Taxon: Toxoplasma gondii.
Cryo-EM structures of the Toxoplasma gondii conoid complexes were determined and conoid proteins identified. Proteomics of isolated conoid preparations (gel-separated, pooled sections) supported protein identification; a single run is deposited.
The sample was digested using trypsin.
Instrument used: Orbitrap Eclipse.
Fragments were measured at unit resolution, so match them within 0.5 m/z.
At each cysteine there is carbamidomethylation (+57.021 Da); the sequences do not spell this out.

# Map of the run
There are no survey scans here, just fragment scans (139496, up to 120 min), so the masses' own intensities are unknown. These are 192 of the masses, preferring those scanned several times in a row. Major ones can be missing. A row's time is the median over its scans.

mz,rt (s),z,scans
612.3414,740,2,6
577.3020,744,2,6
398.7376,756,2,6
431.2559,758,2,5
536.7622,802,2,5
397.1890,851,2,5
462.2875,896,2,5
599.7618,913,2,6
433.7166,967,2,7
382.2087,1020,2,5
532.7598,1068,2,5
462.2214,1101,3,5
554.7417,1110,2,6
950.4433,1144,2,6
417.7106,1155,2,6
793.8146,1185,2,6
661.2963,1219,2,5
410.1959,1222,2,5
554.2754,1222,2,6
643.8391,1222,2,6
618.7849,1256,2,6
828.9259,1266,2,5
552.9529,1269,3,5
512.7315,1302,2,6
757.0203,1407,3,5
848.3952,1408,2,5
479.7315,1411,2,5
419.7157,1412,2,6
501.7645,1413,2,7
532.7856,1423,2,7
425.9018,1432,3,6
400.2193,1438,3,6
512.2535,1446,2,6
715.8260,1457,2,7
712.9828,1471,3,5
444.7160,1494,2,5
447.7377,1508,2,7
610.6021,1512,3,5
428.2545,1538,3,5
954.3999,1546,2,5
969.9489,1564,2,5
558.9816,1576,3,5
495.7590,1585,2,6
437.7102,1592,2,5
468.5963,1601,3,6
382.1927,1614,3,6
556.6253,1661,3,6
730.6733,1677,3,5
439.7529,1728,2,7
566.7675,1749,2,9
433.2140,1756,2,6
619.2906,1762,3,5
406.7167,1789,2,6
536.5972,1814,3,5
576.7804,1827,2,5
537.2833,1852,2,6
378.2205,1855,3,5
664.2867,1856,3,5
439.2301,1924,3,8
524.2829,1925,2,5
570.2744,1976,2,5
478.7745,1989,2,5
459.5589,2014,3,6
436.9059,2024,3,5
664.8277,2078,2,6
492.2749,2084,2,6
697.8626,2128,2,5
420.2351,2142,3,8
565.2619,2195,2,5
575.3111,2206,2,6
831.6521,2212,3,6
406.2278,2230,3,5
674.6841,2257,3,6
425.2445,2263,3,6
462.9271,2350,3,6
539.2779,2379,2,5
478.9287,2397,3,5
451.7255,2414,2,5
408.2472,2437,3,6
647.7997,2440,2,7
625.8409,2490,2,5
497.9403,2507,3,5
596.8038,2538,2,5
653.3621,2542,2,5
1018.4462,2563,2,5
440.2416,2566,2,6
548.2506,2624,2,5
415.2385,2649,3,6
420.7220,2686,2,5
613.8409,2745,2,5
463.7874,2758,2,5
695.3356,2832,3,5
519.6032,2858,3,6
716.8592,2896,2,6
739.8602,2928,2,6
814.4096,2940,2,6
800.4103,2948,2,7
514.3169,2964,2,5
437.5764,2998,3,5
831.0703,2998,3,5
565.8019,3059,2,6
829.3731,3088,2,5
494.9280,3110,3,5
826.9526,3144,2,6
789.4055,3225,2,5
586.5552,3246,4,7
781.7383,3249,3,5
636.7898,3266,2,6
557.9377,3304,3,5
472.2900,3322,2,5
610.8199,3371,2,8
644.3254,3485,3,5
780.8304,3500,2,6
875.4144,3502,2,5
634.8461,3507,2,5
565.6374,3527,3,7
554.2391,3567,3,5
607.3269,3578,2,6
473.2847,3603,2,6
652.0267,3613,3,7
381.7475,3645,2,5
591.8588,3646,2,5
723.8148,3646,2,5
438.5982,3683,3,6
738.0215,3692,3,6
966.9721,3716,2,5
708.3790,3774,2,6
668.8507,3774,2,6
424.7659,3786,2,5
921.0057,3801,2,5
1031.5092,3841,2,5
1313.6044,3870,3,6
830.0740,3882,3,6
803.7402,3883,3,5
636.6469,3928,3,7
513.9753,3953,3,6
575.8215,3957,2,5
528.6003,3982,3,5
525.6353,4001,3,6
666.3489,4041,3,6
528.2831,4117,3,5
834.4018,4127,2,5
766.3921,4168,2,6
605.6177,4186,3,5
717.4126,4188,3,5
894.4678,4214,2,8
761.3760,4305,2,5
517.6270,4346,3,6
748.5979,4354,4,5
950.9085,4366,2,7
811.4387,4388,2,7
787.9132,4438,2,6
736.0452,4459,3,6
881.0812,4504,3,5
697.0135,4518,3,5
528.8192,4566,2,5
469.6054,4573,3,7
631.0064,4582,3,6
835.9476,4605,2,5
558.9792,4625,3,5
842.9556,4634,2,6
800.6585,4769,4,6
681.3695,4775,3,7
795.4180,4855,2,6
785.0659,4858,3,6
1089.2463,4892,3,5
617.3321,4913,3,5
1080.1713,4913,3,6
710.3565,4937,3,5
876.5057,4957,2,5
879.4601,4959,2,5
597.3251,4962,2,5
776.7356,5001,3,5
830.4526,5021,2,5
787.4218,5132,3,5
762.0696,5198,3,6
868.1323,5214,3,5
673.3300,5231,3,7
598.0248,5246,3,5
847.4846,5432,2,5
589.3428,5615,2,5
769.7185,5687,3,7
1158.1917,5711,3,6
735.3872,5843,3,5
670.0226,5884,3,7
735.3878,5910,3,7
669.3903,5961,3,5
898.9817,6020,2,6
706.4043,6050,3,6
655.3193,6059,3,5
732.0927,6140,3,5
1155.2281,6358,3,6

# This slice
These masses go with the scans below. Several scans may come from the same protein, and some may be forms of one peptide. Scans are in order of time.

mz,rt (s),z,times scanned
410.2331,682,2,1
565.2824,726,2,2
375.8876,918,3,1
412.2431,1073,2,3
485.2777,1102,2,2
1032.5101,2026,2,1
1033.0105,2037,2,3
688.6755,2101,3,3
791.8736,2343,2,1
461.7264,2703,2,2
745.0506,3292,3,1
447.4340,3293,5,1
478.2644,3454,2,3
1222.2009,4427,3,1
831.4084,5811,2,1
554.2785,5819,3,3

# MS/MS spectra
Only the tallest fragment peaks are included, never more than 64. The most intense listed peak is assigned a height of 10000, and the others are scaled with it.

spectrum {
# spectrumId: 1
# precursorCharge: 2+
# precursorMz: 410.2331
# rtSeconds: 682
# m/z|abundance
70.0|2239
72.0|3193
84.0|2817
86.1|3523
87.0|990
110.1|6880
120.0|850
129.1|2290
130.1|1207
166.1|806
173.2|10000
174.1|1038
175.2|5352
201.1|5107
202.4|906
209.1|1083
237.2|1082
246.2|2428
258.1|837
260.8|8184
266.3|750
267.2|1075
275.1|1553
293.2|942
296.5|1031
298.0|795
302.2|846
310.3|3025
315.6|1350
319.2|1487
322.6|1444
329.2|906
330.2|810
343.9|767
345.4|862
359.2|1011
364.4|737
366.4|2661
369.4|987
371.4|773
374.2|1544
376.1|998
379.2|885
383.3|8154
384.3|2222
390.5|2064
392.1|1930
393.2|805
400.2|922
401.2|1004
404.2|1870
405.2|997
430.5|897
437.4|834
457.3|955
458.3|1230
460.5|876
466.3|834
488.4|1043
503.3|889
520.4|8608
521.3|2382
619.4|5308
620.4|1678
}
Interpreted peaks:
  175.2 y1 +R
  246.2 y2 +A
  383.3 y3 +H
  520.4 y4 +H
  260.8 y4^2+
  619.4 y5 +V
  310.3 y5^2+
  201.1 b2 +SL
  437.4 b4 +VH
  503.3 y4-17
  173.2 a2
  401.2 precursor-18^2+
  72.0 imm V
  86.1 imm L/I
  110.1 imm H
  384.3 y3 iso1
  521.3 y4 iso1
  620.4 y5 iso1
Sequences that fit:
1. SLVHHAR	99%
Source protein: ROP 2 (Q27007)

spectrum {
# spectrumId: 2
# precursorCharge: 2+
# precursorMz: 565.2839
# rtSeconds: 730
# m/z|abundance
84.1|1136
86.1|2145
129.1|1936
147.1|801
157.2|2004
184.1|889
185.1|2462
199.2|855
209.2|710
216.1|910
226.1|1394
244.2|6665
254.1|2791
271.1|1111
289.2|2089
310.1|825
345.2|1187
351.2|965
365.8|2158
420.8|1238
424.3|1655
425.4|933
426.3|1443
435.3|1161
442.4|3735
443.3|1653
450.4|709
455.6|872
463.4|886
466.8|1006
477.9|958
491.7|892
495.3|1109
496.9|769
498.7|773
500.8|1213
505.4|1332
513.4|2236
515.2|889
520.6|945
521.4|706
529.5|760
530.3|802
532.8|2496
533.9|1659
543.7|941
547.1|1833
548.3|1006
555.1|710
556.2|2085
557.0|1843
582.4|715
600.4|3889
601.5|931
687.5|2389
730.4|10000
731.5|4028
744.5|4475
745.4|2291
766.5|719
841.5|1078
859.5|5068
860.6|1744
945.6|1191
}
Interpreted peaks:
  289.2 y2 +NR
  730.4 y7
  365.8 y7^2+
  945.6 y9 +SQ
  185.1 b2 +IA
  841.5 b9
  271.1 y2-18
  254.1 b3-18
  244.2 a3
  157.2 a2 or y1-18
  556.2 precursor-18^2+
  731.5 y7 iso1
Sequences that fit:
1. IASQPTGADNR	55%
2. RNGDEEGKPK	20%
The evidence is split between these peptides.
Source protein: Rab1 protein (TGME49_258130, A0A125YFT5), if the peptide is right

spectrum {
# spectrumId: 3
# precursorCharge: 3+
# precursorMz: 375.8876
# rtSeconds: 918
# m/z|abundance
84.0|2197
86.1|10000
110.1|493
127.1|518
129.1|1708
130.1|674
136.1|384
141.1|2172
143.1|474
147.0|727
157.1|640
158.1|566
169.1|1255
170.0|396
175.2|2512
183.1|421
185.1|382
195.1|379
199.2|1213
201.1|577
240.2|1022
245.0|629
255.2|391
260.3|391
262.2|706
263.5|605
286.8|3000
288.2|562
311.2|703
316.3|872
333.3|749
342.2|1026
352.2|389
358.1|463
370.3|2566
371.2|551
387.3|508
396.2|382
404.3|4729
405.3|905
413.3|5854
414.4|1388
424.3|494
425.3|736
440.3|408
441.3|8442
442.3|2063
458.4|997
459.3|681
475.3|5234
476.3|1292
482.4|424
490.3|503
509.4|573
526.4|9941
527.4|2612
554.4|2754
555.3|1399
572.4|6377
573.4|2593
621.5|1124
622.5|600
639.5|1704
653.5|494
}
Interpreted peaks:
  175.2 y1 +R
  262.2 y2 +S
  333.3 y3 +A
  404.3 y4 +A
  475.3 y5 +A
  572.4 y6 +P
  286.8 y6^2+
  370.3 b4
  441.3 b5 +A
  554.4 b6 +I
  157.1 y1-18
  316.3 y3-17
  387.3 y4-17
  458.4 y5-17
  129.1 a1
  413.3 a5
  86.1 imm L/I
  371.2 b4 iso1
  405.3 y4 iso1
  442.3 b5 iso1
  573.4 y6 iso1
Sequences that fit:
1. RAAAAIPAAASR	99%
Source protein: ROP 2 (Q27007)

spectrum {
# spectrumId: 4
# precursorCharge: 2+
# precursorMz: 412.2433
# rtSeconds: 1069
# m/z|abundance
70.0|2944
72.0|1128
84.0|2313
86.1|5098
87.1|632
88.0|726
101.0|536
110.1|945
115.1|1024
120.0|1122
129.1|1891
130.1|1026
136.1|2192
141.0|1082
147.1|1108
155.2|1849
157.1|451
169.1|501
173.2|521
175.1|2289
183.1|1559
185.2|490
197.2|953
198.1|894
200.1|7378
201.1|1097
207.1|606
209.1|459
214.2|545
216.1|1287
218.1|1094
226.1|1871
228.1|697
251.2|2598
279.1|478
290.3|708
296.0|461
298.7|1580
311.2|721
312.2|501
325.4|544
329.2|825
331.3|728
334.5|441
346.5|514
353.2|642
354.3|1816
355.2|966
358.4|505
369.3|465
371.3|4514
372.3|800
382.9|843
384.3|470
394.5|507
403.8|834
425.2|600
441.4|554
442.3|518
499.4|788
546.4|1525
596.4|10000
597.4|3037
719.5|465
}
Interpreted peaks:
  175.1 y1 +R
  371.3 y3 +PV
  499.4 y4 +Q
  596.4 y5 +P
  298.7 y5^2+
  228.1 b2 +NI
  325.4 b3 +P
  157.1 y1-18
  353.2 y3-18
  354.3 y3-17
  200.1 a2
  425.2 a4
  70.0 imm P
  72.0 imm V
  86.1 imm L/I
  372.3 y3 iso1
  597.4 y5 iso1
Sequences that fit:
1. NIPQPVR	75%
Source protein: ROP 2 (Q27007), if the peptide is right

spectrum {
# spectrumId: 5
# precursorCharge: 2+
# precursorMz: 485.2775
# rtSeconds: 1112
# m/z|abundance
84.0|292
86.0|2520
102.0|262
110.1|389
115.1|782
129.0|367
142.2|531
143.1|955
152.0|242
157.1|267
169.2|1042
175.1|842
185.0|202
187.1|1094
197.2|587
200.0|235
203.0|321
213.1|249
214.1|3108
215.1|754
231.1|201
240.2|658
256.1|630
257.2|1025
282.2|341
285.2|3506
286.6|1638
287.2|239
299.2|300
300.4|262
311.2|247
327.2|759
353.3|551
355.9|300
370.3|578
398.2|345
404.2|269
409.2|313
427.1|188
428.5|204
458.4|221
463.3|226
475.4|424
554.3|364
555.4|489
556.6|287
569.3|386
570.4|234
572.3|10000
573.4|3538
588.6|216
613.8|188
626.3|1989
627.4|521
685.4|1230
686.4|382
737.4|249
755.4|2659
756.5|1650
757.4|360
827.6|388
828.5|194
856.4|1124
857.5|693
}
Relative to scan 3, this peptide measures about 156.10 Da lighter. Shared peaks include scan 3's y1, y4, y6 and y6^2+. Shifted by that mass: that scan's b4 to 214.1 (b3 here), b5 to 285.2 (b4 here), b6 to 398.2 (b5 here).
Interpreted peaks:
  175.1 y1 +R
  404.2 y4 +AAS
  572.3 y6 +PA
  286.6 y6^2+
  685.4 y7 +I
  756.5 y8 +A
  143.1 b2 +AA
  214.1 b3 +A
  285.2 b4 +A
  398.2 b5 +I
  157.1 y1-18
  554.3 y6-18
  555.4 y6-17
  115.1 a2
  257.2 a4
  86.0 imm L/I
  573.4 y6 iso1
  686.4 y7 iso1
  757.4 y8 iso1
Sequences that fit:
1. AAAAIPAAASR	99%
Source protein: ROP 2 (Q27007)

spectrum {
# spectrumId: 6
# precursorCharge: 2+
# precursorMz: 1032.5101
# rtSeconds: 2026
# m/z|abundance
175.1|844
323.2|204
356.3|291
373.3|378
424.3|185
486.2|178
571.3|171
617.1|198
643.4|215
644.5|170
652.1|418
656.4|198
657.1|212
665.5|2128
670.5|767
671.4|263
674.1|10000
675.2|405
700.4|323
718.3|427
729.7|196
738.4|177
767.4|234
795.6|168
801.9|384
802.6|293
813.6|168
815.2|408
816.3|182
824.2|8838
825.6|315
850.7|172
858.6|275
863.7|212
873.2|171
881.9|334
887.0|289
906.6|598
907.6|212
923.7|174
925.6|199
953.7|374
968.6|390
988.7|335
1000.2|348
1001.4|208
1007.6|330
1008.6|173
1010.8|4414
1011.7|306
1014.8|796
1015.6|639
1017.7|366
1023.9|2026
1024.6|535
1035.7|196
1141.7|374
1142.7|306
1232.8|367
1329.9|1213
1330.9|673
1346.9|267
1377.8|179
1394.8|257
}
Interpreted peaks:
  175.1 y1 +R
  373.3 y3 +PT
  670.5 y6 +PSL
  923.7 y8 +PR
  1024.6 y9 +T
  1346.9 y12 +PPQ
  674.1 y12^2+
  824.2 y16^2+
  953.7 y19^2+ +GSD
  718.3 b9
  1141.7 b13
  356.3 y3-17
  906.6 y8-17
  1007.6 y9-17
  1329.9 y12-17
  700.4 b9-18
  1023.9 precursor-18^2+
  671.4 y6 iso1
  907.6 y8-17 iso1
  1008.6 y9-17 iso1
  1142.7 b13 iso1
  1330.9 y12-17 iso1
Sequences that fit:
1. TGGSDGGGEPPQTPRPSLPTR	99%
Source protein: ROP 2 (Q27007)

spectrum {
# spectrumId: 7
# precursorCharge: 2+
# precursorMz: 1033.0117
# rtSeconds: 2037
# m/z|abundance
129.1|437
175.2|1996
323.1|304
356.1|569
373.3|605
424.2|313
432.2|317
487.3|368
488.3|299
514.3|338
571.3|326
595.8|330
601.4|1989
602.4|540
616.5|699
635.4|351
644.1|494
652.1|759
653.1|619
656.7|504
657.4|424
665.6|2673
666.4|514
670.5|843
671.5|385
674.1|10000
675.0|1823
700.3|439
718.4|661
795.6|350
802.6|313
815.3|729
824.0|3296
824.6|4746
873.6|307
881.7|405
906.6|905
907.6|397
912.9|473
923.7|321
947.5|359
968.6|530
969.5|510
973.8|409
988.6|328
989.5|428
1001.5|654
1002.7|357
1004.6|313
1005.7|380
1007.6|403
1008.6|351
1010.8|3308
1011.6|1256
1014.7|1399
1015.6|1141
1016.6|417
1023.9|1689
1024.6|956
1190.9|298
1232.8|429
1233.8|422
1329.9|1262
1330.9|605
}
Interpreted peaks:
  175.2 y1 +R
  373.3 y3 +PT
  670.5 y6 +PSL
  923.7 y8 +PR
  1024.6 y9 +T
  674.1 y12^2+ +PPQ
  795.6 y15^2+ +GGE
  824.0 y16^2+ +G
  718.4 b9
  815.3 b10 +P
  356.1 y3-17
  906.6 y8-17
  1007.6 y9-17
  1232.8 y11-17
  1329.9 y12-17
  514.3 b7-18
  571.3 b8-18
  700.3 b9-18
  1023.9 precursor-18^2+
  671.5 y6 iso1
  907.6 y8-17 iso1
  1330.9 y12-17 iso1
Sequences that fit:
1. TGGSDGGGEPPQTPRPSLPTR with an M+1 precursor	99%
Source protein: ROP 2 (Q27007)

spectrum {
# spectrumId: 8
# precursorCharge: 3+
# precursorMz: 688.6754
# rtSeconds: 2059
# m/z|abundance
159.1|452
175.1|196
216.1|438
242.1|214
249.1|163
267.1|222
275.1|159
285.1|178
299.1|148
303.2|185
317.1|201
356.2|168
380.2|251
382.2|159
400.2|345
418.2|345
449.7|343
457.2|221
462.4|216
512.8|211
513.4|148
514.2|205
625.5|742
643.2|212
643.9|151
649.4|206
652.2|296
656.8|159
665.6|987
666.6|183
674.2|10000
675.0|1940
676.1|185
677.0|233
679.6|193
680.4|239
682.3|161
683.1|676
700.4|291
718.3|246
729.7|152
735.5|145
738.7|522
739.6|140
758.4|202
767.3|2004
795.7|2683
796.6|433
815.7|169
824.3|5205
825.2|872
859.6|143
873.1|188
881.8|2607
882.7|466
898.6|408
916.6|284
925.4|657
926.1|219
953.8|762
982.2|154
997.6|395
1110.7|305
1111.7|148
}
The same neutral mass as scan 6, at another charge. Shared peaks include scan 6's b9, y12^2+ and y16^2+.
Interpreted peaks:
  462.4 y8^2+
  625.5 y11^2+ +PQT
  674.2 y12^2+ +P
  738.7 y13^2+ +E
  767.3 y14^2+ +G
  795.7 y15^2+ +G
  824.3 y16^2+ +G
  881.8 y17^2+ +D
  159.1 b2 +TG
  216.1 b3 +G
  418.2 b5 +SD
  718.3 b9
  400.2 b5-18
  514.2 b7-18
  700.4 b9-18
Sequences that fit:
1. TGGSDGGGEPPQTPRPSLPTR	99%
Source protein: ROP 2 (Q27007)

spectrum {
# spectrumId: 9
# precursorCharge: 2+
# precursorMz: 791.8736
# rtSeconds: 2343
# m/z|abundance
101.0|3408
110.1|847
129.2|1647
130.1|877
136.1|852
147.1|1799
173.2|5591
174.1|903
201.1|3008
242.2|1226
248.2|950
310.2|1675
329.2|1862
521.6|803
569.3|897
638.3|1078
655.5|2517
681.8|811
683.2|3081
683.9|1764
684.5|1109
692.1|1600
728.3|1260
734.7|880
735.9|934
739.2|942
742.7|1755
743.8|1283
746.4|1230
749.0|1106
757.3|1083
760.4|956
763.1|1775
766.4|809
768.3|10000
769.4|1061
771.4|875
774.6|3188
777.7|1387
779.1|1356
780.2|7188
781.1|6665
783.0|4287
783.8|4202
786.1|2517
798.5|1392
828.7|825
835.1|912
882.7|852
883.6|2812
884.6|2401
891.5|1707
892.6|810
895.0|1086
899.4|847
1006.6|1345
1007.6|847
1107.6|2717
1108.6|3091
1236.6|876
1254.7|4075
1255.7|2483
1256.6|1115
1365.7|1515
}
Interpreted peaks:
  147.1 y1 +K
  310.2 y2 +Y
  655.5 y5 +SEE
  891.5 y7 +VH
  1006.6 y8 +D
  1107.6 y9 +T
  1254.7 y10 +F
  692.1 y11^2+ +Q
  201.1 b2 +SL
  329.2 b3 +Q
  129.2 y1-18
  1236.6 y10-18
  173.2 a2
  783.0 precursor-18^2+
  110.1 imm H
  136.1 imm Y
  892.6 y7 iso1
  1007.6 y8 iso1
Sequences that fit:
1. SLQFTDVHSEEYK	99%
Source protein: Eukaryotic translation initiation factor 3 subunit C (TGME49_294620, S8GL66)

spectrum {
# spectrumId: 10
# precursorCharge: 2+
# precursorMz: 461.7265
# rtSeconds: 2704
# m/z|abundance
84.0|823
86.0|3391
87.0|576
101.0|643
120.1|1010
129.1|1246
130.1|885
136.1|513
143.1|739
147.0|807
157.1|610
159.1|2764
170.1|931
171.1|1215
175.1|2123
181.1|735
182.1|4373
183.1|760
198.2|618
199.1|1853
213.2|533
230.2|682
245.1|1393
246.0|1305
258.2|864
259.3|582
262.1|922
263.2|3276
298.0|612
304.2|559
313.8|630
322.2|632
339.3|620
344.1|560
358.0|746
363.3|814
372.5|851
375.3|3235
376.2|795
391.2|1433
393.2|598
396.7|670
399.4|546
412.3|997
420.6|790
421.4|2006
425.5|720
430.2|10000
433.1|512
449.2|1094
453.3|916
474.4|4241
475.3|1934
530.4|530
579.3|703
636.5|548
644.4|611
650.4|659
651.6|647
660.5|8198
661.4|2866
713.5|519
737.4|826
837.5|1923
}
Interpreted peaks:
  175.1 y1 +R
  262.1 y2 +S
  375.3 y3 +L
  474.4 y4 +V
  660.5 y5 +W
  263.2 b2 +DM[Oxidation]
  449.2 b3 +W
  157.1 y1-18
  245.1 b2-18
  530.4 b4-18
  86.0 imm L/I
  159.1 imm W
  376.2 y3 iso1
Sequences that fit:
1. DM[Oxidation]WVLSR	98%
Source protein: ROP 2 (Q27007)

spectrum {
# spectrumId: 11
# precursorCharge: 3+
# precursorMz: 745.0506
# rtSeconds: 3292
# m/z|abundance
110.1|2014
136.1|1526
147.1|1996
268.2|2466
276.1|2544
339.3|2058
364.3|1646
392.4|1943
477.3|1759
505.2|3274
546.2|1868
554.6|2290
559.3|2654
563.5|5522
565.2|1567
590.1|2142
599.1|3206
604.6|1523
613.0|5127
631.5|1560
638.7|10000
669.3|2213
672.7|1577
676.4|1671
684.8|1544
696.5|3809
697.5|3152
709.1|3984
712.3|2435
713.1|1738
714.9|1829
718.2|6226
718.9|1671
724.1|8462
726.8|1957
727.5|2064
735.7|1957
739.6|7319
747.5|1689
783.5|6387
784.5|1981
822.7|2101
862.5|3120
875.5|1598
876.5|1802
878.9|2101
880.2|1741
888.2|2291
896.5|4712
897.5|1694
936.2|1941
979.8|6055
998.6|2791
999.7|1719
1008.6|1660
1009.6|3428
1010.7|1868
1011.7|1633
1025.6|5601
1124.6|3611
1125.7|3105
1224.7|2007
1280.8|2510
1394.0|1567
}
Interpreted peaks:
  147.1 y1 +K
  559.3 y5
  696.5 y6 +H
  783.5 y7 +S
  392.4 y7^2+
  896.5 y8 +L
  1009.6 y9 +L
  1280.8 y12 +GDV
  822.7 y15^2+ +HIL
  936.2 y17^2+ +NL
  979.8 y18^2+ +S
  276.1 b2 +M[Oxidation]Q
  477.3 b4 +SN
  727.5 b6 +LH
  364.3 b6^2+
  563.5 b10^2+
  1224.7 b11 +V
  110.1 imm H
  784.5 y7 iso1
  897.5 y8 iso1
Sequences that fit:
1. M[Oxidation]QSNLHILGDVLLSHSSTHK	99%
Source protein: ROP 2 (Q27007)

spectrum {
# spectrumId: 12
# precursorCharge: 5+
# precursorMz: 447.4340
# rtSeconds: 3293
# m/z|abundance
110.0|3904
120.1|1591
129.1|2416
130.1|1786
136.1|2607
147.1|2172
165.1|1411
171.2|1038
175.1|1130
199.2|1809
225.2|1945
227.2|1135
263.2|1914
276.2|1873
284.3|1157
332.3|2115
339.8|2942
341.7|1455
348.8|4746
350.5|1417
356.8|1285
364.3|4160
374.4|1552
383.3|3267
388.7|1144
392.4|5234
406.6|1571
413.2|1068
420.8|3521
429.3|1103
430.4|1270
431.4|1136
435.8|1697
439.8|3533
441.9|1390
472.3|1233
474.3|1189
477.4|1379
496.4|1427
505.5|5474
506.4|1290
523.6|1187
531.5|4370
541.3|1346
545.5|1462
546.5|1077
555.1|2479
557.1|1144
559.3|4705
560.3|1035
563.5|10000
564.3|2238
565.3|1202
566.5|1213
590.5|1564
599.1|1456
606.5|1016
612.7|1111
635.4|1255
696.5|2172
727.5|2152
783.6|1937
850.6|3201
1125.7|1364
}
The same neutral mass as scan 11, in a different charge state and at about the same time. The peaks in common include that scan's b6, b6^2+, b10^2+, y1, y5, y6, y7 and y7^2+.
Interpreted peaks:
  147.1 y1 +K
  284.3 y2 +H
  472.3 y4 +ST
  559.3 y5 +S
  696.5 y6 +H
  348.8 y6^2+
  783.6 y7 +S
  392.4 y7^2+
  505.5 y9^2+ +LL
  612.7 y11^2+ +DV
  276.2 b2 +M[Oxidation]Q
  590.5 b5 +SNL
  727.5 b6 +H
  364.3 b6^2+
  420.8 b7^2+ +I
  1125.7 b10 +LGD
  563.5 b10^2+
  129.1 y1-18
  541.3 y5-18
  120.1 a1
  477.4 b8^2+ or b4
  110.0 imm H
  560.3 y5 iso1
Sequences that fit:
1. M[Oxidation]QSNLHILGDVLLSHSSTHK	99%
Source protein: ROP 2 (Q27007)

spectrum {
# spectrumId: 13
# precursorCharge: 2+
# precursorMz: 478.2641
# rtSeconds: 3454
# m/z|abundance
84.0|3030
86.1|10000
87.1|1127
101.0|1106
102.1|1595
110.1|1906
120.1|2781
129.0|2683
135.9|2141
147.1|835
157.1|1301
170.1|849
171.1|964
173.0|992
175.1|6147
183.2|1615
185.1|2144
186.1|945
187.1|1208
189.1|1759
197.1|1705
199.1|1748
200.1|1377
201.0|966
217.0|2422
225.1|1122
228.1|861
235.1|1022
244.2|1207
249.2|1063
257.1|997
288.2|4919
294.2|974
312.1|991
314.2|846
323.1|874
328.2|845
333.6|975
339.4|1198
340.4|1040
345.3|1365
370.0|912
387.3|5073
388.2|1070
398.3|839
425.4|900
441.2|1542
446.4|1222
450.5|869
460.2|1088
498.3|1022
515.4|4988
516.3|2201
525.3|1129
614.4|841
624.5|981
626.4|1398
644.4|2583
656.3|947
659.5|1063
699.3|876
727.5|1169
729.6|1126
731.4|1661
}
Interpreted peaks:
  175.1 y1 +R
  288.2 y2 +L
  387.3 y3 +V
  515.4 y4 +Q
  644.4 y5 +E
  731.4 y6 +S
  225.1 b2 +[Gln->pyro-Glu]-QL
  312.1 b3 +S
  441.2 b4 +E
  157.1 y1-18
  498.3 y4-17
  294.2 b3-18
  84.0 a1
  197.1 a2
  86.1 imm L/I
  388.2 y3 iso1
  516.3 y4 iso1
Sequences that fit:
1. [Gln->pyro-Glu]-QLSEQVLR	99%
Source protein: ROP 2 (Q27007)

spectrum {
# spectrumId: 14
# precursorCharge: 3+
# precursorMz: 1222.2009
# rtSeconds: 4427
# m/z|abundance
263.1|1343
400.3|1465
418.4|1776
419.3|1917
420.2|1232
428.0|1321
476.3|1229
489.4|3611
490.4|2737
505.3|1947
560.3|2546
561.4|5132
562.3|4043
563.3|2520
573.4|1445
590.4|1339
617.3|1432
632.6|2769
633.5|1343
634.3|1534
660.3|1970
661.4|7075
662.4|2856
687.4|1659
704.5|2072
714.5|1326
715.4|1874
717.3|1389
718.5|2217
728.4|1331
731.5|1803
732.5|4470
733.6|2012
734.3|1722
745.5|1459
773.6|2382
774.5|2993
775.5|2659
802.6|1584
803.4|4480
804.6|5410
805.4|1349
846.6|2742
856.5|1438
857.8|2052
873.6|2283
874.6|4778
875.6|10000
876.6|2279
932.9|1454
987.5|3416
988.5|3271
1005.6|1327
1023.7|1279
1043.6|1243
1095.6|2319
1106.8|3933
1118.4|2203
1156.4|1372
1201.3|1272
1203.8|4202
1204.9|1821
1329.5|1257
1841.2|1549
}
Interpreted peaks: no ion series assigned
Sequences that fit: none found

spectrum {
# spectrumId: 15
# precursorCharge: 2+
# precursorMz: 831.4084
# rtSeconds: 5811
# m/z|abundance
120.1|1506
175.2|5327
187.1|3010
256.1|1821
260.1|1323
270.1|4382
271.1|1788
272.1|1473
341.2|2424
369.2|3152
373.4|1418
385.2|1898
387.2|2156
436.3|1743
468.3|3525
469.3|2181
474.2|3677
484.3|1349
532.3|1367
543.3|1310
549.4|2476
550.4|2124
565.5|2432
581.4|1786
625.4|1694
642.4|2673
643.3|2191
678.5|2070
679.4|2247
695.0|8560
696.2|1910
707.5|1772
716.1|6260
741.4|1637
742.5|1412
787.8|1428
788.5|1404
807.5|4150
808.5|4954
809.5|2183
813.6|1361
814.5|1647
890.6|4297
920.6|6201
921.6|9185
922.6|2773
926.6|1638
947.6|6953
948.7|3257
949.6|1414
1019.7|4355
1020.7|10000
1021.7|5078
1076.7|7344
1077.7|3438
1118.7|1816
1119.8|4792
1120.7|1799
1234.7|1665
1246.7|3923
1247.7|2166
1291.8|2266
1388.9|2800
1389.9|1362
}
Interpreted peaks:
  175.2 y1 +R
  679.4 y5
  808.5 y6 +E
  921.6 y7 +I
  1020.7 y8 +V
  1119.8 y9 +V
  1234.7 y10 +D
  1291.8 y11 +G
  1388.9 y12 +P
  695.0 y12^2+
  543.3 b6
  642.4 b7 +V
  741.4 b8 +V
  532.3 y4-18
  256.1 b3-18
  120.1 imm F
  809.5 y6 iso1
  922.6 y7 iso1
  1021.7 y8 iso1
  1120.7 y9 iso1
  1389.9 y12 iso1
Sequences that fit:
1. GTDPGDVVIEELFN[Deamidated]R	50%
Source protein: ROP 2 (Q27007), if the peptide is right

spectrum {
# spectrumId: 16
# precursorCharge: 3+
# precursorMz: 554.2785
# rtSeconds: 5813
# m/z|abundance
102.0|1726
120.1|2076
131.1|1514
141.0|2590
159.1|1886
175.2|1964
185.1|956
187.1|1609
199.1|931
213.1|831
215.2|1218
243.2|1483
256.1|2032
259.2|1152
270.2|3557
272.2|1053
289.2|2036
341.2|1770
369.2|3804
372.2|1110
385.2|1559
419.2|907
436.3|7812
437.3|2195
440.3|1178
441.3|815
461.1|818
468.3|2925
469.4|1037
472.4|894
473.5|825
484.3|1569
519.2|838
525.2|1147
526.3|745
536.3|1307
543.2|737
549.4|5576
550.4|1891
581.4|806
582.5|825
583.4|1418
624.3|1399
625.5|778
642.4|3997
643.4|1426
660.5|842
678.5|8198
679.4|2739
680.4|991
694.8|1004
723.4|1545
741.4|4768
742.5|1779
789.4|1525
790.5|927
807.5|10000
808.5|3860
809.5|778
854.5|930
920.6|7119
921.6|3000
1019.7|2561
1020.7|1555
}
Interpreted peaks:
  175.2 y1 +R
  289.2 y2 +N
  436.3 y3 +F
  549.4 y4 +L
  678.5 y5 +E
  807.5 y6 +E
  920.6 y7 +I
  461.1 y7^2+
  1019.7 y8 +V
  694.8 y12^2+
  159.1 b2 +GT
  543.2 b6
  642.4 b7 +V
  741.4 b8 +V
  854.5 b9 +I
  789.4 y6-18
  525.2 b6-18
  624.3 b7-18
  723.4 b8-18
  131.1 a2
  272.2 y2-17 or b6^2+
  120.1 imm F
  437.3 y3 iso1
  550.4 y4 iso1
  643.4 b7 iso1
  679.4 y5 iso1
  742.5 b8 iso1
  808.5 y6 iso1
  921.6 y7 iso1
  1020.7 y8 iso1
Sequences that fit:
1. GTDPGDVVIEELFNR	99%
Source protein: ROP 2 (Q27007)

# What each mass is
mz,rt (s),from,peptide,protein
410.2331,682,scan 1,SLVHHAR,ROP 2 (Q27007)
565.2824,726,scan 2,IASQPTGADNR (uncertain),"Rab1 protein (A0A125YFT5), if the peptide is right"
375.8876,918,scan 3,RAAAAIPAAASR,ROP 2 (Q27007)
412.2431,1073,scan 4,NIPQPVR (uncertain),"ROP 2 (Q27007), if the peptide is right"
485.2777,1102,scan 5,AAAAIPAAASR,ROP 2 (Q27007)
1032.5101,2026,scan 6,TGGSDGGGEPPQTPRPSLPTR,ROP 2 (Q27007)
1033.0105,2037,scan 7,TGGSDGGGEPPQTPRPSLPTR with an M+1 precursor,ROP 2 (Q27007)
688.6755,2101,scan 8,TGGSDGGGEPPQTPRPSLPTR,ROP 2 (Q27007)
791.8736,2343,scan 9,SLQFTDVHSEEYK,Eukaryotic translation initiation factor 3 subunit C (S8GL66)
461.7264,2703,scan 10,DM[Oxidation]WVLSR,ROP 2 (Q27007)
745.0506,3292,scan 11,M[Oxidation]QSNLHILGDVLLSHSSTHK,ROP 2 (Q27007)
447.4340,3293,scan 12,M[Oxidation]QSNLHILGDVLLSHSSTHK,ROP 2 (Q27007)
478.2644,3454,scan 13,[Gln->pyro-Glu]-QLSEQVLR,ROP 2 (Q27007)
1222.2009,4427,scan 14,not assigned,-
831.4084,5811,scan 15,GTDPGDVVIEELFN[Deamidated]R (only a guess),"ROP 2 (Q27007), if the peptide is right"
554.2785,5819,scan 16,GTDPGDVVIEELFNR,ROP 2 (Q27007)

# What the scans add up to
- Scans 1, 3, 5, 6, 7, 8, 10, 11, 12, 13 and 16: 8 peptides of ROP 2 (Q27007). These scans cover residues 125-145, 152-163, 194-208, 297-304, 347-353 and 360-386 of its 561 residues. Scans 4 and 15 may belong here too.